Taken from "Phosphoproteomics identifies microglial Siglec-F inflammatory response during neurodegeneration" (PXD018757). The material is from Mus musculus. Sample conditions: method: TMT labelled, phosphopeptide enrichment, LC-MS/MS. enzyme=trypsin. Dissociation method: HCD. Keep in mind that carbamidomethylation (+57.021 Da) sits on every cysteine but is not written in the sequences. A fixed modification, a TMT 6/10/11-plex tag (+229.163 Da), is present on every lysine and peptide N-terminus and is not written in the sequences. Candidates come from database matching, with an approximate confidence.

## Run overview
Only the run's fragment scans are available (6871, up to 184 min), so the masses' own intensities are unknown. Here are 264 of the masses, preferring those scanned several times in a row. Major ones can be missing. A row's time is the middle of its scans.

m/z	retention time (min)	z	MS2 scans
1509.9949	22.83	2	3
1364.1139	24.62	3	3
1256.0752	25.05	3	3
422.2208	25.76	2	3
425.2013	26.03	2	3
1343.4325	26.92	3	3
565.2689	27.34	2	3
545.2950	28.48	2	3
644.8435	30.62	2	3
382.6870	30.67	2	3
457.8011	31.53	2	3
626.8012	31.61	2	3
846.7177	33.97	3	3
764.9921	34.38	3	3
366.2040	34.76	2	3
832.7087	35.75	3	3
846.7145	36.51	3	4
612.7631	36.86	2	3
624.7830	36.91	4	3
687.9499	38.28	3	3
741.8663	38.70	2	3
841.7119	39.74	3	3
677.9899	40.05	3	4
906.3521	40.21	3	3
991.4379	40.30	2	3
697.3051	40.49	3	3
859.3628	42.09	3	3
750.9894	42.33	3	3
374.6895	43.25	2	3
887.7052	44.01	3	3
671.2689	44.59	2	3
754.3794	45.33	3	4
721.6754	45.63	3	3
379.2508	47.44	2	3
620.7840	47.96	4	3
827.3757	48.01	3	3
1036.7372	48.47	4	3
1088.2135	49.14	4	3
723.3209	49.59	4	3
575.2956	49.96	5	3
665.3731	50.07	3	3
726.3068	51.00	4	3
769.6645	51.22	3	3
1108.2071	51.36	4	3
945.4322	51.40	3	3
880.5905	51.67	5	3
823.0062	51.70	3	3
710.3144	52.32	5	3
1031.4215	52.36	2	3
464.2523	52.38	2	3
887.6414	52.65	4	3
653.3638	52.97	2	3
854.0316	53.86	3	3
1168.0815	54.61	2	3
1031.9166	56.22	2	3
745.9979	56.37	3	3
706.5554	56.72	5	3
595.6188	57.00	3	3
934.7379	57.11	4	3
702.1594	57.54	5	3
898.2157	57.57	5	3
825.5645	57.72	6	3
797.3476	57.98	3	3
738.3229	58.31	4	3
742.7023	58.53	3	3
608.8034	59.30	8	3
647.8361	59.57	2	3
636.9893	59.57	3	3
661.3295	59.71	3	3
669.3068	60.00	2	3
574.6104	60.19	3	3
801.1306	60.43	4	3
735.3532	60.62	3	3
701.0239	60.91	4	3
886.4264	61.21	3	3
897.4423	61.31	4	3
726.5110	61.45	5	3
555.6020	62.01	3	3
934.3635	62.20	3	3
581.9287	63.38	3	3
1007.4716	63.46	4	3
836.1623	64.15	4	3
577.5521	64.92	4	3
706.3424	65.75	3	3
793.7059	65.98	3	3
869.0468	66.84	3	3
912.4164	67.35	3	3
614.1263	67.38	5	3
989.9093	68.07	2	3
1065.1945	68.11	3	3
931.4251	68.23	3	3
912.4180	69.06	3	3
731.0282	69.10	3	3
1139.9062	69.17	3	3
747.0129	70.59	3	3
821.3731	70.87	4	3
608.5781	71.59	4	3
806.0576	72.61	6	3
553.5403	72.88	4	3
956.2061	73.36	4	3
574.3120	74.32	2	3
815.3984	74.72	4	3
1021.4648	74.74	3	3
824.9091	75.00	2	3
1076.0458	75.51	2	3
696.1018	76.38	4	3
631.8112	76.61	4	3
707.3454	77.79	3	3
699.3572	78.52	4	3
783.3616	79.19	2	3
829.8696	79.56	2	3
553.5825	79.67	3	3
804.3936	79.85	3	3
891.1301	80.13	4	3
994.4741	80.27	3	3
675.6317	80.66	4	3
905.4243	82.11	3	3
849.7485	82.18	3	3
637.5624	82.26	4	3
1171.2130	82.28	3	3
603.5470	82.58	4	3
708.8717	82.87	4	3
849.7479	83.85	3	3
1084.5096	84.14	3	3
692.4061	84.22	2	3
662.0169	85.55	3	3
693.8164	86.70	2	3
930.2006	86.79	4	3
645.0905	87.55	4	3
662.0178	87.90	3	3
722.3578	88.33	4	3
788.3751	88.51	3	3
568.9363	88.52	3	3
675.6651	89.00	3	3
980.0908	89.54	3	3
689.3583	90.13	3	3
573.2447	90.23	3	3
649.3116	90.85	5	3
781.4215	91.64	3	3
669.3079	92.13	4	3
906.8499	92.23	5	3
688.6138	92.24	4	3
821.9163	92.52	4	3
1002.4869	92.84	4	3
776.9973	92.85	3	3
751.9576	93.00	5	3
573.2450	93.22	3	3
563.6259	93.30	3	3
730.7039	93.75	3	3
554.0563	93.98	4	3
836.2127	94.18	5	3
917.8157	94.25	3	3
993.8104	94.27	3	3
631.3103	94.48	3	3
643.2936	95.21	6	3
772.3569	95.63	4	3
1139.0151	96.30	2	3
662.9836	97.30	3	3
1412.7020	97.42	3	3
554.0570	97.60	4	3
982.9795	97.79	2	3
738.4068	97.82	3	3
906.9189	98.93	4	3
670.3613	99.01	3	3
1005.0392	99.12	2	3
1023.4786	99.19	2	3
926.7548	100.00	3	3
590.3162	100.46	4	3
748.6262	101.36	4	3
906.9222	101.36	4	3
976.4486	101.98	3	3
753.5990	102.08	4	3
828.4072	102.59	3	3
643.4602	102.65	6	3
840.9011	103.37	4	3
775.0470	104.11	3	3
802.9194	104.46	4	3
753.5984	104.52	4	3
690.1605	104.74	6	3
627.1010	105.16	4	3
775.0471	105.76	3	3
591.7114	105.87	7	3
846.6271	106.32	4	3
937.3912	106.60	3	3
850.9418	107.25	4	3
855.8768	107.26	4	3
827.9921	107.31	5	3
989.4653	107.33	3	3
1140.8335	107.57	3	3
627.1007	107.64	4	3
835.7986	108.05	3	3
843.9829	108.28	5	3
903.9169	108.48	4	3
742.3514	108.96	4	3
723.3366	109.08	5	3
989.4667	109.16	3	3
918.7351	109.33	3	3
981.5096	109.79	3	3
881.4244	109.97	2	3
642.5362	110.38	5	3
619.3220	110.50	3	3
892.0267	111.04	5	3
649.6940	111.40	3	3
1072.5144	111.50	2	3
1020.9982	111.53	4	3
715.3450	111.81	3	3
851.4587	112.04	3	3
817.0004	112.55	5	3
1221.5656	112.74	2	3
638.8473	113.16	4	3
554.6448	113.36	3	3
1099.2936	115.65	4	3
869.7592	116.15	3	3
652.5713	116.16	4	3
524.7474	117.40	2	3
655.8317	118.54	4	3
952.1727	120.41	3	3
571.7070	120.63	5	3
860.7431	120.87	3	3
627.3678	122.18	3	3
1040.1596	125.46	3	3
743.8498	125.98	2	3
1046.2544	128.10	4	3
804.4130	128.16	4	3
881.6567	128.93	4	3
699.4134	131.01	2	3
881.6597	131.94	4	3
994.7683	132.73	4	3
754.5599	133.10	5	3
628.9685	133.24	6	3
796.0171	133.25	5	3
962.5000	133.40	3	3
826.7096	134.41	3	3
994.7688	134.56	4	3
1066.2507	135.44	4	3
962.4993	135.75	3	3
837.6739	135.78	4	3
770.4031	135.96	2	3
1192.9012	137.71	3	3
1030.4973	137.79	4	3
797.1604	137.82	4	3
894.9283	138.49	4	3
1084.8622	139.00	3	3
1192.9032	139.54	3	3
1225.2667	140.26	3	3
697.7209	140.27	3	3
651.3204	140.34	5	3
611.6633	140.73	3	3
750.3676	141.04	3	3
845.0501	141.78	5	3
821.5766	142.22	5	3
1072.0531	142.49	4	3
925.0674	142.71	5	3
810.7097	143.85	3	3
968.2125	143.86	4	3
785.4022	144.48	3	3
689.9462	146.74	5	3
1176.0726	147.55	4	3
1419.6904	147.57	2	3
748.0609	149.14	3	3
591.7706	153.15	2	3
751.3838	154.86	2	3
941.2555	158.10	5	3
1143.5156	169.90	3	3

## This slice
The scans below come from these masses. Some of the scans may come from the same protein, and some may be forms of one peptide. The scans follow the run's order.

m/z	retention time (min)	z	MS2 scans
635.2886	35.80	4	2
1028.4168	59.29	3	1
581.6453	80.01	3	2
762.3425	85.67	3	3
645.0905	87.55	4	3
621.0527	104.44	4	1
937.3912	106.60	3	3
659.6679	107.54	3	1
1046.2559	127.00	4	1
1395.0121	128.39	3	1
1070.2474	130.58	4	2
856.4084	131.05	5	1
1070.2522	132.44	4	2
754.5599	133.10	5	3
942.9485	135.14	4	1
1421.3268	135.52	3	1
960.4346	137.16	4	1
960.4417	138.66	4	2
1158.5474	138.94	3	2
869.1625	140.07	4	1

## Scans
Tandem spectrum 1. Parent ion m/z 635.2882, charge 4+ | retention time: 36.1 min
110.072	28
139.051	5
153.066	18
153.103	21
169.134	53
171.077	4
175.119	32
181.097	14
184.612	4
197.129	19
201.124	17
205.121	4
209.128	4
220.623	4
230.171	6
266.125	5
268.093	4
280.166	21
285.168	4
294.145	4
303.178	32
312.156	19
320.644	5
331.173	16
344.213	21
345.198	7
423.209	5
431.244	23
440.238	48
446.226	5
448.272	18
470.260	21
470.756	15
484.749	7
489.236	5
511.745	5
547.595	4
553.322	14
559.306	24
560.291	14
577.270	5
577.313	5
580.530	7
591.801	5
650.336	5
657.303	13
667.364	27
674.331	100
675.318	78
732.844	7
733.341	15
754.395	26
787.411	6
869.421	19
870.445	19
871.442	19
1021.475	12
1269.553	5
Peak annotations: nothing assigned
Interpretation: no confident match

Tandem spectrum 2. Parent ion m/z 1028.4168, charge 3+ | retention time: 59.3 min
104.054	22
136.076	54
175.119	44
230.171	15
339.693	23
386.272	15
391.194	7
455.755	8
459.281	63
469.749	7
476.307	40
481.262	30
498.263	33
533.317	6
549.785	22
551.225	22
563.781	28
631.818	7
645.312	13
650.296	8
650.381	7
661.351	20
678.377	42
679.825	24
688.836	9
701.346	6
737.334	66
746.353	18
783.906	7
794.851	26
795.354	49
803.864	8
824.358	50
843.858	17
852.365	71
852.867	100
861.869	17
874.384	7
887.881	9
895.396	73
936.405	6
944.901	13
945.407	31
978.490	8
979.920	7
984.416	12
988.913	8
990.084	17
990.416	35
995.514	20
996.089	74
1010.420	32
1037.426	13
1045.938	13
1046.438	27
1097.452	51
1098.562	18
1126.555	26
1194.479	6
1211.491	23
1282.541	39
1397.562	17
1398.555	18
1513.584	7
Peak annotations:
175.119: y1+ +R
391.194: y3+ +SE
551.225: y4+ +C
650.296: y5+ +V
737.334: y6+ +S
824.358: y7+ +S
895.396: y8+ +A
1010.420: y9+ +D
1097.452: y10+ +S
1211.491: y11+ +N
1282.541: y12+ +A
1397.562: y13+ +D
386.272: b1+ +R
678.377: b3+ +YE
339.693: b3++
469.749: b5++ +PY
995.514: b6+ +G
498.263: b6++
1126.555: b7+ +M
563.781: b7++
645.312: b8++ +Y
1194.479: y11-NH3+
661.351: b3-NH3+
978.490: b6-NH3+
679.825: b9-H3PO4++
794.851: b11-H3PO4++
852.365: b12-H3PO4++
887.881: b13-H3PO4++
944.901: b14-H3PO4++
1045.938: b16-H3PO4++
650.381: a3+
1098.562: a7+
104.054: immonium M
136.076: immonium Y
230.171: whole tag
795.354: b11-H3PO4++ iso1
852.867: b12-H3PO4++ iso1
1046.438: b16-H3PO4++ iso1
1398.555: y13+ iso1
Interpretation: RYEPYGMYS[Phospho]DDDANSDASSVCSER (very strong, 99%)
From: CLIP-associating protein 1 (Clasp1, Q80TV8)

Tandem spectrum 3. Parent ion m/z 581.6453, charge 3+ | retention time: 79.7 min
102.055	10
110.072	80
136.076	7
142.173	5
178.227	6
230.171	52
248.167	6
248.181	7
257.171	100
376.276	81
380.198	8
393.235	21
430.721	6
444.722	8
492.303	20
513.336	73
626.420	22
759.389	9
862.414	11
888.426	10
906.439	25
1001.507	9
Peak annotations:
376.276: y1+ +K
513.336: y2+ +H
257.171: y2++
626.420: y3+ +L
393.235: b1+ +Y
492.303: b2+ +V
906.439: b6-H3PO4+
102.055: immonium E
110.072: immonium H
136.076: immonium Y
230.171: whole tag
Interpretation: YVTS[Phospho]DELLHK (moderate, 65%) or YVT[Phospho]SDELLHK (very weak, 35%)
The fragments leave the site open.
From: Prickle-like protein 2 (Prickle2, Q80Y24)

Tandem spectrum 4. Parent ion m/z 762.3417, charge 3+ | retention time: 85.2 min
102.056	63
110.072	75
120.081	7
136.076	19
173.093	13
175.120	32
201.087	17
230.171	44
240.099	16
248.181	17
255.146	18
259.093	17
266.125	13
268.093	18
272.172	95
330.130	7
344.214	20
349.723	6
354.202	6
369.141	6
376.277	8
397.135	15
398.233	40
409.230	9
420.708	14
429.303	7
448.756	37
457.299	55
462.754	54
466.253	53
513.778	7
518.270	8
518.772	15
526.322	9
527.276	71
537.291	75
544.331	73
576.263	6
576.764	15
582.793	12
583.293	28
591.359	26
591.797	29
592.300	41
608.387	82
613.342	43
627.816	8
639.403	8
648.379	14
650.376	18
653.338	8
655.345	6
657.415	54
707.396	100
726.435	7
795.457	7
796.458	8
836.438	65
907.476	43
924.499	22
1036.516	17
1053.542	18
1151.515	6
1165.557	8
Peak annotations:
175.120: y1+ +R
272.172: y2+ +P
409.230: y3+ +H
466.253: y4+ +G
537.291: y5+ +A
650.376: y6+ +L
707.396: y7+ +G
354.202: y7++
836.438: y8+ +E
907.476: y9+ +A
1036.516: y10+ +E
1165.557: y11+ +E
344.214: b1+ +N
457.299: b2+ +I
544.331: b3+ +S
657.415: b4+ +L
255.146: y2-NH3+
526.322: b3-H2O+
639.403: b4-H2O+
726.435: b5-H3PO4+
1151.515: b8-H3PO4+
429.303: a2+
173.093: int. EA-CO
201.087: int. EA
259.093: int. EE
266.125: int. AGH
330.130: int. EEA
102.056: immonium E
110.072: immonium H
230.171: whole tag
Interpretation: NISLS[Phospho]S[Phospho]EEEAEGLAGHPR (very strong, 99%)
From: Rab-like protein 6 (Rabl6, Q5U3K5)

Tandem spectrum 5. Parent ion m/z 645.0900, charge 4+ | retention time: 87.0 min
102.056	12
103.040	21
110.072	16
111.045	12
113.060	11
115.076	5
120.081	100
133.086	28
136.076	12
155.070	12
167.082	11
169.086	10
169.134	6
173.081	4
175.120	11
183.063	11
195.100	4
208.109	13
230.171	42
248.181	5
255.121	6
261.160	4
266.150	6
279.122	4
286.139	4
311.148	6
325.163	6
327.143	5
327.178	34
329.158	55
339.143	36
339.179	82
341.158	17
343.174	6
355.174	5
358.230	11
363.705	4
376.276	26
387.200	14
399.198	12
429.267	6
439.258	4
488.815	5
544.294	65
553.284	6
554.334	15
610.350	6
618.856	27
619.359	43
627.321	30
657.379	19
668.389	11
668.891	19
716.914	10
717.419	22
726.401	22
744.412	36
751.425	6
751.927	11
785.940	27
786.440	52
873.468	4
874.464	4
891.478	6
Peak annotations:
376.276: y1+ +K
619.359: y3+ +NE
488.815: y4++ +K
554.334: y5++ +M
618.856: y6++ +E
668.389: y7++ +V
716.914: y8++ +P
358.230: b1+ +Q
429.267: b2+ +A
544.294: b3+ +D
657.379: b4+ +L
744.412: b5+ +S
891.478: b6+ +F
751.425: y9-H3PO4++
726.401: b5-H2O+
873.468: b6-H2O+
717.419: int. VEMK
102.056: immonium E
120.081: immonium F
230.171: whole tag
751.927: y9-H3PO4++ iso1
874.464: b6-H2O+ iso1
Interpretation: QADLSFSS[Phospho]PVEMKNEK (strong, 95%)
From: Heterogeneous nuclear ribonucleoproteins C1/C2 (Hnrnpc, Q9Z204)

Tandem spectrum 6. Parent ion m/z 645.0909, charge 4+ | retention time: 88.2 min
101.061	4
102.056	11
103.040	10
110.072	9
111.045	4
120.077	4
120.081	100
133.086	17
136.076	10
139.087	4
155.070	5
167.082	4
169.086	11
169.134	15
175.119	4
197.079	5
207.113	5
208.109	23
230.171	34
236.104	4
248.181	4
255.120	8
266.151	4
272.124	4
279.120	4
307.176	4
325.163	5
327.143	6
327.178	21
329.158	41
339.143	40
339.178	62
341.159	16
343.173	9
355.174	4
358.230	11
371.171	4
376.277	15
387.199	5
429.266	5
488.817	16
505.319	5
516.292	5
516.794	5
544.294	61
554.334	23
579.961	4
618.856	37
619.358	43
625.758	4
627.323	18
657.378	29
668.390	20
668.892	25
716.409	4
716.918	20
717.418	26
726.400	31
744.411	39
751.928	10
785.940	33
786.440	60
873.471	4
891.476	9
The same precursor as scan 5. Recurring here: that scan's b6+, y1+, y3+, y4++, y5++, y6++, y7++ and y8++.
Peak annotations:
376.277: y1+ +K
505.319: y2+ +E
619.358: y3+ +N
488.817: y4++ +K
554.334: y5++ +M
618.856: y6++ +E
668.390: y7++ +V
716.918: y8++ +P
358.230: b1+ +Q
429.266: b2+ +A
544.294: b3+ +D
657.378: b4+ +L
744.411: b5+ +S
891.476: b6+ +F
726.400: b5-H2O+
873.471: b6-H2O+
717.418: int. VEMK
102.056: immonium E
120.081: immonium F
230.171: whole tag
668.892: y7++ iso1
Interpretation: QADLSFSS[Phospho]PVEMKNEK (moderate, 80%) or QADLSFS[Phospho]SPVEMKNEK (very weak, 20%)
The fragments leave the site open.
From: Heterogeneous nuclear ribonucleoproteins C1/C2 (Hnrnpc, Q9Z204)

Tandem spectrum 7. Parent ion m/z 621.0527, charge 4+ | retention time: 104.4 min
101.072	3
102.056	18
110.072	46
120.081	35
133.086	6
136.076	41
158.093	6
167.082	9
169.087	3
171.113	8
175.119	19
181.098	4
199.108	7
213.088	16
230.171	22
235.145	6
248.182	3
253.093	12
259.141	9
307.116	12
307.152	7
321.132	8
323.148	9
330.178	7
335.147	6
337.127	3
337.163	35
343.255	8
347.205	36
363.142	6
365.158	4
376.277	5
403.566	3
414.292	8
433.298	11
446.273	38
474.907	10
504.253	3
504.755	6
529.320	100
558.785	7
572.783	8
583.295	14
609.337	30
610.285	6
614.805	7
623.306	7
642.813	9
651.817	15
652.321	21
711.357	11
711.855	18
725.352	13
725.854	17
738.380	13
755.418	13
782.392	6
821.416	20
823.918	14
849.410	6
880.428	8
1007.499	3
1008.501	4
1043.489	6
Peak annotations:
175.119: y1+ +R
347.205: y3+ +AT
446.273: y4+ +V
609.337: y5+ +Y
738.380: y6+ +E
343.255: b1+ +I
414.292: b2+ +A
529.320: b3+ +D
755.418: b5+ +PE
1007.499: b7+ +HD
504.253: b7++
572.783: b8++ +H
623.306: b9++ +T
651.817: b10++ +G
725.352: b11++ +F
158.093: y1-NH3+
259.141: y2-NH3+
330.178: y3-NH3+
821.416: y7-H3PO4+
642.813: b10-H2O++
171.113: int. VA
213.088: int. DP
253.093: int. HD
102.056: immonium E
110.072: immonium H
120.081: immonium F
136.076: immonium Y
230.171: whole tag
652.321: b10++ iso1
725.854: b11++ iso1
1008.501: b7+ iso1
Interpretation: IADPEHDHTGFLT[Phospho]EYVATR (very strong, 99%)
From: Mitogen-activated protein kinase 3 (Mapk3, Q63844)

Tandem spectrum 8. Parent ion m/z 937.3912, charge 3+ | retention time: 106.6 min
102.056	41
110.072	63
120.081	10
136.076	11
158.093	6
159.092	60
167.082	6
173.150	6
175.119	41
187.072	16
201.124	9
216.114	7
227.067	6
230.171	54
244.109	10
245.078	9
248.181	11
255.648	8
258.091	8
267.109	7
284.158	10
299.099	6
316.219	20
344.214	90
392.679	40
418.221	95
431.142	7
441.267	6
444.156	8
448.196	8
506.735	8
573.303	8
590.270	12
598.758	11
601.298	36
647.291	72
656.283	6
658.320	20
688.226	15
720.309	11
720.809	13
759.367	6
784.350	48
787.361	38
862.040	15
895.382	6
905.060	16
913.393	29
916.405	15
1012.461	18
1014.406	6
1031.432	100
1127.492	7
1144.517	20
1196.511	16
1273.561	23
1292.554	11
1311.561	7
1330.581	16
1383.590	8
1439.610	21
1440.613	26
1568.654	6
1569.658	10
Peak annotations:
175.119: y1+ +R
418.221: y3+ +GW
590.270: y5+ +GD
647.291: y6+ +G
784.350: y7+ +H
392.679: y7++
913.393: y8+ +E
1012.461: y9+ +V
506.735: y9++
1127.492: y10+ +D
344.214: b1+ +N
441.267: b2+ +P
601.298: b3+ +C
658.320: b4+ +G
787.361: b5+ +E
916.405: b6+ +E
1031.432: b7+ +D
1144.517: b8+ +L
1273.561: b9+ +E
1330.581: b10+ +G
158.093: y1-NH3+
895.382: y8-H2O+
448.196: y8-H2O++
1196.511: y11-H3PO4+
598.758: y11-H3PO4++
1439.610: y13-H3PO4+
720.309: y13-H3PO4++
1568.654: y14-H3PO4+
1014.406: b7-NH3+
316.219: a1+
573.303: a3+
759.367: a5+
187.072: int. GE
216.114: int. GW-CO
227.067: int. ED-H2O
244.109: int. GW
245.078: int. ED
258.091: int. PC
267.109: int. EH
431.142: int. GEED
444.156: int. PCGE
688.226: int. PCGEED
102.056: immonium E
110.072: immonium H
159.092: immonium W
230.171: whole tag
720.809: y13-H3PO4++ iso1
1440.613: y13-H3PO4+ iso1
1569.658: y14-H3PO4+ iso1
Interpretation: NPCGEEDLEGWS[Phospho]DVEHGGDGWR (very strong, 99%)
From: F-box only protein 2 (Fbxo2, Q80UW2)

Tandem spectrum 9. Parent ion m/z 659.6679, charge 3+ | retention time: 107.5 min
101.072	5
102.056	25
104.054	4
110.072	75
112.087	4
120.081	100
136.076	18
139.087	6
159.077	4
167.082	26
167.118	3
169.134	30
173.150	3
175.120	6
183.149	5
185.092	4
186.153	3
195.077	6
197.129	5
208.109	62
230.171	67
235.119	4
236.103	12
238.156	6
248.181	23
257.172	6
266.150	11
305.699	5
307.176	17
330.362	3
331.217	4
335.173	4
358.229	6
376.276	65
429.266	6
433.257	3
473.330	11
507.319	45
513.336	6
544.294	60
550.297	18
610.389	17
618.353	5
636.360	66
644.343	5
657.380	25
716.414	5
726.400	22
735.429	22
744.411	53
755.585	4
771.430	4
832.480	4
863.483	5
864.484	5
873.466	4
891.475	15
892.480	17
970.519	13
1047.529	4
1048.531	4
Compared with scan 5, this peptide measures about 600.35 Da lighter. The peaks in common include that scan's b1+, b2+, b3+, b4+, b5+, b6+ and y1+.
Peak annotations:
376.276: y1+ +K
507.319: y2+ +M
636.360: y3+ +E
735.429: y4+ +V
832.480: y5+ +P
358.229: b1+ +Q
429.266: b2+ +A
544.294: b3+ +D
657.380: b4+ +L
744.411: b5+ +S
891.475: b6+ +F
618.353: y3-H2O+
726.400: b5-H2O+
873.466: b6-H2O+
1047.529: b8-H3PO4+
716.414: a5+
863.483: a6+
169.134: int. PV-CO
197.129: int. PV
101.072: immonium Q
102.056: immonium E
104.054: immonium M
120.081: immonium F
230.171: whole tag
864.484: a6+ iso1
892.480: b6+ iso1
1048.531: b8-H3PO4+ iso1
Interpretation: QADLSFSS[Phospho]PVEMK (moderate, 75%) or QADLSFS[Phospho]SPVEMK (very weak, 20%)
The fragments leave the site open.
From: Heterogeneous nuclear ribonucleoproteins C1/C2 (Hnrnpc, Q9Z204)

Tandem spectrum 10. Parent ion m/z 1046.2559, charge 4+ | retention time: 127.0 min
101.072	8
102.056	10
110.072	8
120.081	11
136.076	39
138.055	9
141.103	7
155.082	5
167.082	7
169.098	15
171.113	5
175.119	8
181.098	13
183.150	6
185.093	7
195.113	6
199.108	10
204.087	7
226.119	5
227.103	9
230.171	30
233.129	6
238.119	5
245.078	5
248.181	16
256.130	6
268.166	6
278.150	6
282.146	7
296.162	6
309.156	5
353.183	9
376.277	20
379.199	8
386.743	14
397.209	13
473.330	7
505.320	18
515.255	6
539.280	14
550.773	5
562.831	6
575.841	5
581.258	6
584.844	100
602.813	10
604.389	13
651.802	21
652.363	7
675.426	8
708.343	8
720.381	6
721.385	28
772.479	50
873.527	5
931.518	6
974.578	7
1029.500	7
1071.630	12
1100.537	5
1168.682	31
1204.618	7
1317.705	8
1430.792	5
Peak annotations:
376.277: y1+ +K
505.320: y2+ +E
604.389: y3+ +V
675.426: y4+ +A
772.479: y5+ +P
386.743: y5++
873.527: y6+ +T
974.578: y7+ +T
1071.630: y8+ +P
1168.682: y9+ +P
584.844: y9++
539.280: b3+ +GHD
652.363: b4+ +L
1029.500: b7+ +S[Phospho]PL
515.255: b7++
1100.537: b8+ +A
550.773: b8++
651.802: b10++ +SD
708.343: b11++ +I
575.841: y9-H2O++
721.385: b5-H3PO4+
931.518: b7-H3PO4+
1204.618: b10-H3PO4+
602.813: b10-H3PO4++
1317.705: b11-H3PO4+
1430.792: b12-H3PO4+
141.103: int. PA-CO
169.098: int. PA
171.113: int. AV
181.098: int. PT-H2O
195.113: int. PP
199.108: int. PT
245.078: int. DE
268.166: int. PAV
278.150: int. PPT-H2O
296.162: int. PPT
397.209: int. PPTT
102.056: immonium E
110.072: immonium H
136.076: immonium Y
230.171: whole tag
Interpretation: GHDLS[Phospho]PLASDILTNTSGSMDEGDDYLPPTTPAVEK (very strong, 99%)
From: Microtubule-associated protein 2 (Map2, P20357)

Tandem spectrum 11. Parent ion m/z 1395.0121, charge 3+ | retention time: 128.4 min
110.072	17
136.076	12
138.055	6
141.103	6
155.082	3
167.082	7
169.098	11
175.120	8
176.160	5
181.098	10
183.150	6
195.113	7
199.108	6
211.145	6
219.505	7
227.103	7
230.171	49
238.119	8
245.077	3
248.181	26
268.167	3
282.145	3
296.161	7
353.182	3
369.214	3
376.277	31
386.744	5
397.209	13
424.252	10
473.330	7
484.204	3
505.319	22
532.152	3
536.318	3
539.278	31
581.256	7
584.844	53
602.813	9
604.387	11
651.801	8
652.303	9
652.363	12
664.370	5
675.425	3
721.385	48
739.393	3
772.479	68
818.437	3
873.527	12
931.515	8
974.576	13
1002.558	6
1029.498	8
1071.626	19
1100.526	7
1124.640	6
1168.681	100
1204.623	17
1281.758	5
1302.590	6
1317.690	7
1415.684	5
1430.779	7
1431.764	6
Peak annotations:
376.277: y1+ +K
505.319: y2+ +E
604.387: y3+ +V
675.425: y4+ +A
772.479: y5+ +P
386.744: y5++
873.527: y6+ +T
974.576: y7+ +T
1071.626: y8+ +P
536.318: y8++
1168.681: y9+ +P
584.844: y9++
1281.758: y10+ +L
424.252: b2+ +GH
539.278: b3+ +D
652.363: b4+ +L
1029.498: b7+ +S[Phospho]PL
1302.590: b10+ +ASD
651.801: b10++
1415.684: b11+ +I
721.385: b5-H3PO4+
818.437: b6-H3PO4+
931.515: b7-H3PO4+
1002.558: b8-H3PO4+
1204.623: b10-H3PO4+
602.813: b10-H3PO4++
1430.779: b12-H3PO4+
141.103: int. PA-CO
169.098: int. PA
181.098: int. PT-H2O
183.150: int. PL-CO
195.113: int. PP
199.108: int. PT
211.145: int. PL
245.077: int. DE
268.167: int. PAV
296.161: int. PPT
369.214: int. PLAS
397.209: int. PPTT
110.072: immonium H
136.076: immonium Y
230.171: whole tag
652.303: b10++ iso1
Interpretation: GHDLS[Phospho]PLASDILTNTSGSMDEGDDYLPPTTPAVEK at M+1 (strong, 90%) or GHDLS[Phospho]PLASDILTN[Deamidated]TSGSMDEGDDYLPPTTPAVEK (very weak, 10%)
Deamidation and a 13C precursor both add about 1 Da.
From: Microtubule-associated protein 2 (Map2, P20357)

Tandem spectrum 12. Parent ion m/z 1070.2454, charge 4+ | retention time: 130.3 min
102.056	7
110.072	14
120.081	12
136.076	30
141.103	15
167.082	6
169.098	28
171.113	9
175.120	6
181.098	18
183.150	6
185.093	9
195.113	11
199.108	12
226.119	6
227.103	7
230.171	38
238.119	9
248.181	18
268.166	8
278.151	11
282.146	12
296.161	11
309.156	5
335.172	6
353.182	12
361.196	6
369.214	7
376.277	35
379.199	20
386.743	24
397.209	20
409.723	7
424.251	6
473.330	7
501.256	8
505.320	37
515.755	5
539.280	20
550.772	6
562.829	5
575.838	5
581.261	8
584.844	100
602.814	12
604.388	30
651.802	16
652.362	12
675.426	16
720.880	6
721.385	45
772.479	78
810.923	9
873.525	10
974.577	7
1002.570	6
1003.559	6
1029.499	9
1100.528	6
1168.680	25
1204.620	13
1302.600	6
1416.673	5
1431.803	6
Peak annotations:
376.277: y1+ +K
505.320: y2+ +E
604.388: y3+ +V
675.426: y4+ +A
772.479: y5+ +P
386.743: y5++
873.525: y6+ +T
974.577: y7+ +T
1168.680: y9+ +PP
584.844: y9++
424.251: b2+ +GH
539.280: b3+ +D
652.362: b4+ +L
1029.499: b7+ +S[Phospho]PL
1100.528: b8+ +A
550.772: b8++
1302.600: b10+ +SD
651.802: b10++
575.838: y9-H2O++
721.385: b5-H3PO4+
361.196: b5-H3PO4++
409.723: b6-H3PO4++
1204.620: b10-H3PO4+
602.814: b10-H3PO4++
141.103: int. PA-CO
169.098: int. PA
171.113: int. AV
181.098: int. PT-H2O
195.113: int. PP
199.108: int. PT
268.166: int. PAV
278.151: int. PPT-H2O
296.161: int. PPT
369.214: int. PLAS
397.209: int. PPTT
102.056: immonium E
110.072: immonium H
136.076: immonium Y
230.171: whole tag
Interpretation: GHDLS[Phospho]PLASDILTNTS[Phospho]GSM[Oxidation]DEGDDYLPPTTPAVEK (very weak, 25%) or GHDLS[Phospho]PLASDILT[Phospho]NTSGSM[Oxidation]DEGDDYLPPTTPAVEK (very weak, 20%) or GHDLS[Phospho]PLASDILTNTSGS[Phospho]M[Oxidation]DEGDDYLPPTTPAVEK (very weak, 20%) or GHDLS[Phospho]PLASDILTNT[Phospho]SGSM[Oxidation]DEGDDYLPPTTPAVEK (very weak, 15%)
The fragments leave the site open.
From: Microtubule-associated protein 2 (Map2, P20357)

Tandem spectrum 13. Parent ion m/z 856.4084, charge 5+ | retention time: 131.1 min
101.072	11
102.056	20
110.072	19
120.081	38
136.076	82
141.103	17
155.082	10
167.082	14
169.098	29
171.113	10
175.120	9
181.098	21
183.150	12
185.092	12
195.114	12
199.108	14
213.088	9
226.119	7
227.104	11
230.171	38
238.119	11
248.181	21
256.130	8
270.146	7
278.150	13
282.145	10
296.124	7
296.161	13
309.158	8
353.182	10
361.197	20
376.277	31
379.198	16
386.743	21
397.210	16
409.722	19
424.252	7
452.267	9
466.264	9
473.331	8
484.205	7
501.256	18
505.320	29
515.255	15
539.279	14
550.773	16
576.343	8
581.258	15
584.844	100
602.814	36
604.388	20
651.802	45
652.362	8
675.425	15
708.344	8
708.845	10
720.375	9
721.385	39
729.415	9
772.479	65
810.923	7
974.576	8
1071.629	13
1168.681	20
Peak annotations:
376.277: y1+ +K
505.320: y2+ +E
604.388: y3+ +V
675.425: y4+ +A
772.479: y5+ +P
386.743: y5++
974.576: y7+ +TT
1071.629: y8+ +P
1168.681: y9+ +P
584.844: y9++
424.252: b2+ +GH
539.279: b3+ +D
270.146: b3++
652.362: b4+ +L
515.255: b7++ +S[Phospho]PL
550.773: b8++ +A
651.802: b10++ +SD
708.344: b11++ +I
721.385: b5-H3PO4+
361.197: b5-H3PO4++
409.722: b6-H3PO4++
466.264: b7-H3PO4++
602.814: b10-H3PO4++
141.103: int. PA-CO
169.098: int. PA
171.113: int. AV
181.098: int. PT-H2O
195.114: int. PP
199.108: int. PT
278.150: int. PPT-H2O
296.161: int. PPT
397.210: int. PPTT
102.056: immonium E
110.072: immonium H
136.076: immonium Y
230.171: whole tag
708.845: b11++ iso1
Interpretation: GHDLS[Phospho]PLASDILTNTS[Phospho]GSM[Oxidation]DEGDDYLPPTTPAVEK (very weak, 25%) or GHDLS[Phospho]PLASDILTNTSGS[Phospho]M[Oxidation]DEGDDYLPPTTPAVEK (very weak, 20%) or GHDLS[Phospho]PLASDILT[Phospho]NTSGSM[Oxidation]DEGDDYLPPTTPAVEK (very weak, 20%) or GHDLS[Phospho]PLASDILTNT[Phospho]SGSM[Oxidation]DEGDDYLPPTTPAVEK (very weak, 15%)
The fragments leave the site open.
From: Microtubule-associated protein 2 (Map2, P20357), if the peptide is right

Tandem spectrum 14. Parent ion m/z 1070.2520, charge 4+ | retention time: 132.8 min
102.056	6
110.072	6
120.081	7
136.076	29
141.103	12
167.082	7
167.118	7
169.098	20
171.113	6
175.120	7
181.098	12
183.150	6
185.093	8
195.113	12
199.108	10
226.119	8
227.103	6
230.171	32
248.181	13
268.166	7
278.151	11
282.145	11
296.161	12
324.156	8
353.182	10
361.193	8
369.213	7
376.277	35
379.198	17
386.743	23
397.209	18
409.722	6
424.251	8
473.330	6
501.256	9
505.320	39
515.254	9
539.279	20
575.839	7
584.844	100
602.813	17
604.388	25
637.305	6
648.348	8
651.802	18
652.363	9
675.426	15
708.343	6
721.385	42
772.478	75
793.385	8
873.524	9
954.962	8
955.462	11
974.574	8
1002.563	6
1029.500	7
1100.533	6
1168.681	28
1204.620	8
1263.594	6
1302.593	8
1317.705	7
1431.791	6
Peak annotations:
376.277: y1+ +K
505.320: y2+ +E
604.388: y3+ +V
675.426: y4+ +A
772.478: y5+ +P
386.743: y5++
873.524: y6+ +T
974.574: y7+ +T
1168.681: y9+ +PP
584.844: y9++
424.251: b2+ +GH
539.279: b3+ +D
652.363: b4+ +L
1029.500: b7+ +S[Phospho]PL
515.254: b7++
1100.533: b8+ +A
1302.593: b10+ +SD
651.802: b10++
708.343: b11++ +I
575.839: y9-H2O++
721.385: b5-H3PO4+
361.193: b5-H3PO4++
409.722: b6-H3PO4++
1002.563: b8-H3PO4+
1204.620: b10-H3PO4+
602.813: b10-H3PO4++
1317.705: b11-H3PO4+
141.103: int. PA-CO
167.118: int. PP-CO
169.098: int. PA
171.113: int. AV
181.098: int. PT-H2O
195.113: int. PP
199.108: int. PT
268.166: int. PAV
278.151: int. PPT-H2O
296.161: int. PPT
369.213: int. PLAS
397.209: int. PPTT
102.056: immonium E
110.072: immonium H
136.076: immonium Y
230.171: whole tag
Interpretation: GHDLS[Phospho]PLASDILTNTS[Phospho]GSM[Oxidation]DEGDDYLPPTTPAVEK (very weak, 25%) or GHDLS[Phospho]PLASDILT[Phospho]NTSGSM[Oxidation]DEGDDYLPPTTPAVEK (very weak, 25%) or GHDLS[Phospho]PLASDILTNTSGS[Phospho]M[Oxidation]DEGDDYLPPTTPAVEK (very weak, 25%) or GHDLS[Phospho]PLASDILTNT[Phospho]SGSM[Oxidation]DEGDDYLPPTTPAVEK (very weak, 20%)
The fragments leave the site open.
From: Microtubule-associated protein 2 (Map2, P20357)

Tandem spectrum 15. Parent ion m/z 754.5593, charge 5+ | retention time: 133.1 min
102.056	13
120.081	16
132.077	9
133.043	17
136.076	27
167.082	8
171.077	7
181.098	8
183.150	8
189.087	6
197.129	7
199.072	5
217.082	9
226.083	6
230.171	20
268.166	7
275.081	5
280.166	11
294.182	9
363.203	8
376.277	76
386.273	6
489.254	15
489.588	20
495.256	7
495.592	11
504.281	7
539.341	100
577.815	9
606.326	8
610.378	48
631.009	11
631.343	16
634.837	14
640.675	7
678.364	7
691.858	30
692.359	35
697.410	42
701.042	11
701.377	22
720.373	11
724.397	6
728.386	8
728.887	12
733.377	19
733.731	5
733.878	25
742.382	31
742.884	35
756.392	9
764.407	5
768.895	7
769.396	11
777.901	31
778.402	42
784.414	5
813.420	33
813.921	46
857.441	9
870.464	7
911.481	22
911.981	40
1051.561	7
Peak annotations:
376.277: y1+ +K
539.341: y2+ +Y
610.378: y3+ +A
697.410: y4+ +S
857.441: y5+ +C
386.273: b1+ +R
504.281: b6++
577.815: b7++ +F
606.326: b8++ +G
634.837: b9++ +G
691.858: b10++ +N
742.382: b11++ +T
777.901: b12++ +A
813.420: b13++ +A
733.377: b11-H2O++
768.895: b12-H2O++
911.481: b15-H3PO4++
171.077: int. ST-H2O
189.087: int. ST
199.072: int. SE-H2O
217.082: int. SE
275.081: int. NC
102.056: immonium E
120.081: immonium F
133.043: immonium C(cam)
136.076: immonium Y
230.171: whole tag
692.359: b10++ iso1
733.878: b11-H2O++ iso1
742.884: b11++ iso1
769.396: b12-H2O++ iso1
778.402: b12++ iso1
813.921: b13++ iso1
911.981: b15-H3PO4++ iso1
Interpretation: RPEFFTFGGNTAALT[Phospho]PLS[Phospho]PSTSENCSAYK (moderate, 65%) or RPEFFTFGGNTAALT[Phospho]PLSPS[Phospho]TSENCSAYK (very weak, 15%) or RPEFFTFGGNTAALT[Phospho]PLSPSTS[Phospho]ENCSAYK (very weak, 10%) or RPEFFTFGGNTAALT[Phospho]PLSPST[Phospho]SENCSAYK (very weak, 10%)
The fragments leave the site open.
From: Trafficking protein particle complex 8 (Trappc8, A0A286YCX6)

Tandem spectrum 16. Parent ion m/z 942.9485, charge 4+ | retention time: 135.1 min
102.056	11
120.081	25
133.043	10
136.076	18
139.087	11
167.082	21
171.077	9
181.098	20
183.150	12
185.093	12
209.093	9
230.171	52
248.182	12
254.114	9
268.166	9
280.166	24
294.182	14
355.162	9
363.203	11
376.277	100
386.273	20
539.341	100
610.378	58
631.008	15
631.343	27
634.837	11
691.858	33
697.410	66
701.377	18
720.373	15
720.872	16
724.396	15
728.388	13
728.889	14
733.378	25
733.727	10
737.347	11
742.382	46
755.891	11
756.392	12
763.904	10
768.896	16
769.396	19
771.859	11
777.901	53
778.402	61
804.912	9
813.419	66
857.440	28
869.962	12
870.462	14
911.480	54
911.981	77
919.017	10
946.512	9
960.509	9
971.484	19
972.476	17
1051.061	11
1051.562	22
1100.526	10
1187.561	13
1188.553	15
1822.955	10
Peak annotations:
376.277: y1+ +K
539.341: y2+ +Y
610.378: y3+ +A
697.410: y4+ +S
857.440: y5+ +C
971.484: y6+ +N
1100.526: y7+ +E
1187.561: y8+ +S
386.273: b1+ +R
634.837: b9++
691.858: b10++ +N
742.382: b11++ +T
777.901: b12++ +A
813.419: b13++ +A
869.962: b14++ +L
733.378: b11-H2O++
768.896: b12-H2O++
804.912: b13-NH3++
911.480: b15-H3PO4++
1188.553: b19-H2O++
167.082: int. PS-H2O
185.093: int. PS
102.056: immonium E
120.081: immonium F
133.043: immonium C(cam)
136.076: immonium Y
230.171: whole tag
769.396: b12-H2O++ iso1
778.402: b12++ iso1
870.462: b14++ iso1
911.981: b15-H3PO4++ iso1
Interpretation: RPEFFTFGGNTAALT[Phospho]PLS[Phospho]PSTSENCSAYK (moderate, 70%) or RPEFFTFGGNTAALT[Phospho]PLSPS[Phospho]TSENCSAYK (very weak, 15%) or RPEFFTFGGNTAALT[Phospho]PLSPST[Phospho]SENCSAYK (very weak, 5%)
The fragments leave the site open.
From: Trafficking protein particle complex 8 (Trappc8, A0A286YCX6)

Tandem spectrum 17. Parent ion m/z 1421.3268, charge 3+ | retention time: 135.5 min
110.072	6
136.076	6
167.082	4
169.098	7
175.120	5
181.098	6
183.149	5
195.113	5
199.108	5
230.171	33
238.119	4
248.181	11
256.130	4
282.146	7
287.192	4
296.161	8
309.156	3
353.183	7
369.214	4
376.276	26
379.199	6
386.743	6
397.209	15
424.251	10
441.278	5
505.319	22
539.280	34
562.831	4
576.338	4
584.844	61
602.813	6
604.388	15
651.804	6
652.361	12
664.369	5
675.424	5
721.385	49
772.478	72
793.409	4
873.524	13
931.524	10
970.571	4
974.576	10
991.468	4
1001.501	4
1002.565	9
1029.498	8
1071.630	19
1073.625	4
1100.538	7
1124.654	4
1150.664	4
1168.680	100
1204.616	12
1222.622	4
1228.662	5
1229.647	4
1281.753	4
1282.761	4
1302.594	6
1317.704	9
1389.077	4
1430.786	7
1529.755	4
Peak annotations:
376.276: y1+ +K
505.319: y2+ +E
604.388: y3+ +V
675.424: y4+ +A
772.478: y5+ +P
386.743: y5++
873.524: y6+ +T
974.576: y7+ +T
1071.630: y8+ +P
1168.680: y9+ +P
584.844: y9++
1281.753: y10+ +L
287.192: b1+ +G
424.251: b2+ +H
539.280: b3+ +D
652.361: b4+ +L
1029.498: b7+ +S[Phospho]PL
1100.538: b8+ +A
1302.594: b10+ +SD
651.804: b10++
1150.664: y9-H2O+
721.385: b5-H3PO4+
931.524: b7-H3PO4+
1002.565: b8-H3PO4+
1204.616: b10-H3PO4+
602.813: b10-H3PO4++
1317.704: b11-H3PO4+
1430.786: b12-H3PO4+
1001.501: a7+
169.098: int. PA
181.098: int. PT-H2O
195.113: int. PP
199.108: int. PT
296.161: int. PPT
369.214: int. PLAS
397.209: int. PPTT
110.072: immonium H
136.076: immonium Y
230.171: whole tag
1282.761: y10+ iso1
Interpretation: GHDLS[Phospho]PLASDILTNTS[Phospho]GSMDEGDDYLPPTTPAVEK (very weak, 25%) or GHDLS[Phospho]PLASDILTNTSGS[Phospho]MDEGDDYLPPTTPAVEK (very weak, 25%) or GHDLS[Phospho]PLASDILT[Phospho]NTSGSMDEGDDYLPPTTPAVEK (very weak, 15%) or GHDLS[Phospho]PLASDILTNT[Phospho]SGSMDEGDDYLPPTTPAVEK (very weak, 15%)
The fragments leave the site open.
From: Microtubule-associated protein 2 (Map2, P20357)

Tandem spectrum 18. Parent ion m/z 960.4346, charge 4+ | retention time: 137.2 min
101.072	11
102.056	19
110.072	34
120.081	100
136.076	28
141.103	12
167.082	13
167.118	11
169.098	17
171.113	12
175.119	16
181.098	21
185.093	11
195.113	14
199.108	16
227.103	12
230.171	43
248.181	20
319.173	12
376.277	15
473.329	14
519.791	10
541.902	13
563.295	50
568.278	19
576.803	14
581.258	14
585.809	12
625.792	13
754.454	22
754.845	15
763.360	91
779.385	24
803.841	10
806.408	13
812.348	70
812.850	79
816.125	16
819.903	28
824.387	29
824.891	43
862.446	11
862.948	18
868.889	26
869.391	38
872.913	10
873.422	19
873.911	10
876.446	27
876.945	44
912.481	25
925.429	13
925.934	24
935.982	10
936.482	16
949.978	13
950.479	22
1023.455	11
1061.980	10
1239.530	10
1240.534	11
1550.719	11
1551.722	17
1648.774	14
Peak annotations:
175.119: y1+ +R
319.173: y3+ +GS
563.295: y5+ +PF
568.278: b7++
625.792: b8++ +D
812.348: b11++ +EED
541.902: b11+++
868.889: b12++ +I
925.429: b13++ +L
763.360: b17+++
779.385: y7-H3PO4+
1023.455: y9-H3PO4+
1239.530: y11-H3PO4+
1550.719: y14-H3PO4+
824.387: y15-H3PO4++
872.913: y16-H3PO4++
754.454: b4-H3PO4+
576.803: b8-H3PO4++
803.841: b11-NH3++
819.903: b12-H3PO4++
876.446: b13-H3PO4++
949.978: b14-H3PO4++
141.103: int. PA-CO
167.118: int. PP-CO
169.098: int. PA
171.113: int. PT-CO
181.098: int. PT-H2O
195.113: int. PP
199.108: int. PT
102.056: immonium E
120.081: immonium F
230.171: whole tag
812.850: b11++ iso1
824.891: y15-H3PO4++ iso1
869.391: b12++ iso1
873.422: y16-H3PO4++ iso1
876.945: b13-H3PO4++ iso1
925.934: b13++ iso1
950.479: b14-H3PO4++ iso1
1240.534: y11-H3PO4+ iso1
1551.722: y14-H3PO4+ iso1
Interpretation: ERRT[Phospho]PADDEEDILFPPPTLTDEDFS[Phospho]PFGSR (very strong, 99%)
From: WASH complex subunit 2 (Washc2, Q6PGL7)

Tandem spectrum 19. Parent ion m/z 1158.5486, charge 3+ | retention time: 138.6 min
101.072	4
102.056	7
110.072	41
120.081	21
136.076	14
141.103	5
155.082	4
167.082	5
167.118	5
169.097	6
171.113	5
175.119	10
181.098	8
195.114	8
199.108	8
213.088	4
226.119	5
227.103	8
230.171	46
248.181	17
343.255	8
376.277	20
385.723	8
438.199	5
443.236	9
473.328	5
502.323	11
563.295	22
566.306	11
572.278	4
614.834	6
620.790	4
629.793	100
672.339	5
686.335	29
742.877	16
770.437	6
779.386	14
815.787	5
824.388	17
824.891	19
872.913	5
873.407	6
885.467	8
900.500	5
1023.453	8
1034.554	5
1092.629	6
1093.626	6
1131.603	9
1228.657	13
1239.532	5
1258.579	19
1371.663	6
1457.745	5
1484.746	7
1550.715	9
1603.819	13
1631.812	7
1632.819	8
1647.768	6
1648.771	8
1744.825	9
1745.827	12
Relative to scan 18, the neutral mass is about 365.09 Da lighter. Shared peaks include scan 18's y1+ and y5+. Shifted by that mass, divided by the ion's charge: that scan's b11++ to 629.793 (b9++ here), b12++ to 686.335 (b10++ here), b13++ to 742.877 (b11++ here).
Peak annotations:
175.119: y1+ +R
563.295: y5+
770.437: b5+
385.723: b5++
885.467: b6+ +D
443.236: b6++
572.278: b8++ +EE
1258.579: b9+ +D
629.793: b9++
1371.663: b10+ +I
686.335: b10++
1484.746: b11+ +L
742.877: b11++
1631.812: b12+ +F
779.386: y7-H3PO4+
1023.453: y9-H3PO4+
1239.532: y11-H3PO4+
1550.715: y14-H3PO4+
1647.768: y15-H3PO4+
824.388: y15-H3PO4++
1744.825: y16-H3PO4+
872.913: y16-H3PO4++
620.790: b9-H2O++
1603.819: a12+
141.103: int. PA-CO
167.118: int. PP-CO
169.097: int. PA
171.113: int. TP-CO
181.098: int. TP-H2O
195.114: int. PP
199.108: int. TP
102.056: immonium E
120.081: immonium F
230.171: whole tag
824.891: y15-H3PO4++ iso1
873.407: y16-H3PO4++ iso1
1632.819: b12+ iso1
1648.771: y15-H3PO4+ iso1
1745.827: y16-H3PO4+ iso1
Interpretation: RTPADDEEDILFPPPTLTDEDFS[Phospho]PFGSR (very strong, 99%)
From: WASH complex subunit 2 (Washc2, Q6PGL7)

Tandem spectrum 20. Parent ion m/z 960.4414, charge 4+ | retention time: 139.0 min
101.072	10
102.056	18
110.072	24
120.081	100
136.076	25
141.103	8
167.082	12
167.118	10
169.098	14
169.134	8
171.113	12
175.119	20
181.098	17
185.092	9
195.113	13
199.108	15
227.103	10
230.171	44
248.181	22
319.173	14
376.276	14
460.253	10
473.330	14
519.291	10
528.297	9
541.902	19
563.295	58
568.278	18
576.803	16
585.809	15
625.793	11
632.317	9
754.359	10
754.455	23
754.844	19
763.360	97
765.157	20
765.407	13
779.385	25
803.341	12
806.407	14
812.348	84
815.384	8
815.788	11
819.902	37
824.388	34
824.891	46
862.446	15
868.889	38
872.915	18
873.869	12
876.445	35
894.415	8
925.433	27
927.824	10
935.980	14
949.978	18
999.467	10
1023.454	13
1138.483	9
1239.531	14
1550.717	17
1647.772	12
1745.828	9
Same precursor as scan 18, but 2 min later. The peaks in common include that scan's b11++, b11+++, b12++, b13++, b17+++, y1+, y3+ and y5+.
Peak annotations:
175.119: y1+ +R
319.173: y3+ +GS
563.295: y5+ +PF
568.278: b7++
625.793: b8++ +D
812.348: b11++ +EED
541.902: b11+++
868.889: b12++ +I
925.433: b13++ +L
763.360: b17+++
632.317: y6-H3PO4+
779.385: y7-H3PO4+
894.415: y8-H3PO4+
1023.454: y9-H3PO4+
1138.483: y10-H3PO4+
1239.531: y11-H3PO4+
1550.717: y14-H3PO4+
1647.772: y15-H3PO4+
824.388: y15-H3PO4++
872.915: y16-H3PO4++
754.455: b4-H3PO4+
519.291: b7-H3PO4++
576.803: b8-H3PO4++
803.341: b11-H2O++
819.902: b12-H3PO4++
876.445: b13-H3PO4++
949.978: b14-H3PO4++
141.103: int. PA-CO
167.118: int. PP-CO
169.098: int. PA
171.113: int. PT-CO
181.098: int. PT-H2O
195.113: int. PP
199.108: int. PT
102.056: immonium E
120.081: immonium F
230.171: whole tag
824.891: y15-H3PO4++ iso1
Interpretation: ERRT[Phospho]PADDEEDILFPPPTLTDEDFS[Phospho]PFGSR (very strong, 99%)
From: WASH complex subunit 2 (Washc2, Q6PGL7)

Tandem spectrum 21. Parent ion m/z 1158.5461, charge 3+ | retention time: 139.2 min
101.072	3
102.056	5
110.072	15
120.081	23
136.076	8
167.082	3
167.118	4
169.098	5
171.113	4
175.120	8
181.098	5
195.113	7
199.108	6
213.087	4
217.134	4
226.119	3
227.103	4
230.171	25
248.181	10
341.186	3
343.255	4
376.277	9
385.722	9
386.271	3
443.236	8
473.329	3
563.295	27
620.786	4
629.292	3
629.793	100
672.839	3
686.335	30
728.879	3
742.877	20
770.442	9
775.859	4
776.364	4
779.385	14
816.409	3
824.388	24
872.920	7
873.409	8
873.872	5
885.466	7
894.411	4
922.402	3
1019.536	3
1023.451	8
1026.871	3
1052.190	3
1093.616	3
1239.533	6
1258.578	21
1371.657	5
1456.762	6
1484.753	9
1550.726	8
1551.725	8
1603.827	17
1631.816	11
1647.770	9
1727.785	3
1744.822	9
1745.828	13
The same precursor as scan 19. Recurring here: that scan's b9++, b10+, b10++, b11+, b11++, b12+, y1+ and y5+.
Peak annotations:
175.120: y1+ +R
563.295: y5+
386.271: b1+ +R
770.442: b5+
385.722: b5++
885.466: b6+ +D
443.236: b6++
1258.578: b9+ +EED
629.793: b9++
1371.657: b10+ +I
686.335: b10++
1484.753: b11+ +L
742.877: b11++
1631.816: b12+ +F
816.409: b12++
779.385: y7-H3PO4+
894.411: y8-H3PO4+
1023.451: y9-H3PO4+
1239.533: y11-H3PO4+
1550.726: y14-H3PO4+
775.859: y14-H3PO4++
1647.770: y15-H3PO4+
824.388: y15-H3PO4++
1744.822: y16-H3PO4+
872.920: y16-H3PO4++
620.786: b9-H2O++
1603.827: a12+
167.118: int. PP-CO
169.098: int. PA
171.113: int. TP-CO
181.098: int. TP-H2O
195.113: int. PP
199.108: int. TP
102.056: immonium E
120.081: immonium F
230.171: whole tag
776.364: y14-H3PO4++ iso1
1551.725: y14-H3PO4+ iso1
1745.828: y16-H3PO4+ iso1
Interpretation: RTPADDEEDILFPPPTLTDEDFS[Phospho]PFGSR (very strong, 99%)
From: WASH complex subunit 2 (Washc2, Q6PGL7)

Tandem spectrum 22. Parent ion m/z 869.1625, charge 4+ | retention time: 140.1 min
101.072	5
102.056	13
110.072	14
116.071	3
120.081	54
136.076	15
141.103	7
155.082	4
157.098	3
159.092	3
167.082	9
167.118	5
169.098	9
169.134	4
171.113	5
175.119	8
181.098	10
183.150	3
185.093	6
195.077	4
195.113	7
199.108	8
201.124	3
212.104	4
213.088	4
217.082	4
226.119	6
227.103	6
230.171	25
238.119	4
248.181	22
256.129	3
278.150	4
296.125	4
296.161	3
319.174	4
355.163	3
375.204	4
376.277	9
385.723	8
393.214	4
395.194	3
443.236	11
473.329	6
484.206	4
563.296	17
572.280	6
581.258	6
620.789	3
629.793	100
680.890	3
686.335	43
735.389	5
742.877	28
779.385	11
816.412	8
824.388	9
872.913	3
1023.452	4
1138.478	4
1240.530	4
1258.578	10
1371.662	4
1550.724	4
Same neutral mass as scan 19, at another charge. Shared peaks include that scan's b8++, b9+, b9++, b10+, b10++, b11++, y1+ and y5+.
Peak annotations:
175.119: y1+ +R
319.174: y3+ +GS
563.296: y5+ +PF
385.723: b5++
443.236: b6++ +D
572.280: b8++ +EE
1258.578: b9+ +D
629.793: b9++
1371.662: b10+ +I
686.335: b10++
742.877: b11++ +L
816.412: b12++ +F
779.385: y7-H3PO4+
1023.452: y9-H3PO4+
1138.478: y10-H3PO4+
1550.724: y14-H3PO4+
824.388: y15-H3PO4++
872.913: y16-H3PO4++
620.789: b9-H2O++
141.103: int. PA-CO
167.118: int. PP-CO
169.098: int. PA
171.113: int. TP-CO
181.098: int. TP-H2O
195.113: int. PP
199.108: int. TP
217.082: int. TD
278.150: int. PPT-H2O
296.161: int. PPT
393.214: int. PPPT
102.056: immonium E
120.081: immonium F
230.171: whole tag
Interpretation: RTPADDEEDILFPPPTLTDEDFS[Phospho]PFGSR (very strong, 98%)
From: WASH complex subunit 2 (Washc2, Q6PGL7)

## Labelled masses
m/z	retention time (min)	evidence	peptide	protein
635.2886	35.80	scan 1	unlabelled	-
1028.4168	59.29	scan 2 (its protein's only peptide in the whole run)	RYEPYGMYS[Phospho]DDDANSDASSVCSER	Clasp1 (rests on one peptide)
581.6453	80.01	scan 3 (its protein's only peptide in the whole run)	YVTS[Phospho]DELLHK (site uncertain)	Prickle2 (rests on one peptide)
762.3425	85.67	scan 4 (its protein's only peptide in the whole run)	NISLS[Phospho]S[Phospho]EEEAEGLAGHPR	Rabl6 (rests on one peptide)
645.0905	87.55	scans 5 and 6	QADLSFSS[Phospho]PVEMKNEK	Hnrnpc
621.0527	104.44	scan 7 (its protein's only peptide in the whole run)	IADPEHDHTGFLT[Phospho]EYVATR	Mapk3 (rests on one peptide)
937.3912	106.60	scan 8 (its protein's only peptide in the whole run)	NPCGEEDLEGWS[Phospho]DVEHGGDGWR	Fbxo2 (rests on one peptide)
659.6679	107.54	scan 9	QADLSFSS[Phospho]PVEMK (site uncertain)	Hnrnpc
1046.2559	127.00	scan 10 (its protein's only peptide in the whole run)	GHDLS[Phospho]PLASDILTNTSGSMDEGDDYLPPTTPAVEK	Map2 (rests on one peptide)
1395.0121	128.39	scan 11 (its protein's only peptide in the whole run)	GHDLS[Phospho]PLASDILTNTSGSMDEGDDYLPPTTPAVEK at M+1	Map2 (rests on one peptide)
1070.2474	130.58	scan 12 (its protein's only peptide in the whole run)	GHDLS[Phospho]PLASDILTNTS[Phospho]GSM[Oxidation]DEGDDYLPPTTPAVEK (site uncertain)	Map2 (rests on one peptide)
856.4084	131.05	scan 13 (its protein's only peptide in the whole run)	GHDLS[Phospho]PLASDILTNTS[Phospho]GSM[Oxidation]DEGDDYLPPTTPAVEK (only a guess)	Map2, if the peptide is right (rests on one peptide)
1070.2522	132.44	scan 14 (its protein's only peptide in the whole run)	GHDLS[Phospho]PLASDILTNTS[Phospho]GSM[Oxidation]DEGDDYLPPTTPAVEK (site uncertain)	Map2 (rests on one peptide)
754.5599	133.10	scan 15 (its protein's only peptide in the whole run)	RPEFFTFGGNTAALT[Phospho]PLS[Phospho]PSTSENCSAYK (site uncertain)	Trappc8 (rests on one peptide)
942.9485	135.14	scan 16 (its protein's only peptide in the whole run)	RPEFFTFGGNTAALT[Phospho]PLS[Phospho]PSTSENCSAYK (site uncertain)	Trappc8 (rests on one peptide)
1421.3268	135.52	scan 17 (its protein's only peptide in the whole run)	GHDLS[Phospho]PLASDILTNTS[Phospho]GSMDEGDDYLPPTTPAVEK (site uncertain)	Map2 (rests on one peptide)
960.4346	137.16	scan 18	ERRT[Phospho]PADDEEDILFPPPTLTDEDFS[Phospho]PFGSR	Washc2
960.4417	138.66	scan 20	ERRT[Phospho]PADDEEDILFPPPTLTDEDFS[Phospho]PFGSR	Washc2
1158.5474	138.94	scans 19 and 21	RTPADDEEDILFPPPTLTDEDFS[Phospho]PFGSR	Washc2
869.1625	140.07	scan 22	RTPADDEEDILFPPPTLTDEDFS[Phospho]PFGSR	Washc2

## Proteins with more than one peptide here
- Scans 5, 6 and 9: 2 peptides of Heterogeneous nuclear ribonucleoproteins C1/C2 (Hnrnpc, Q9Z204). These scans cover residues 225-240 of its 313 residues.
- Scans 18, 19, 20, 21 and 22: 2 peptides of WASH complex subunit 2 (Washc2, Q6PGL7). These scans cover residues 319-348 of its 1334 residues.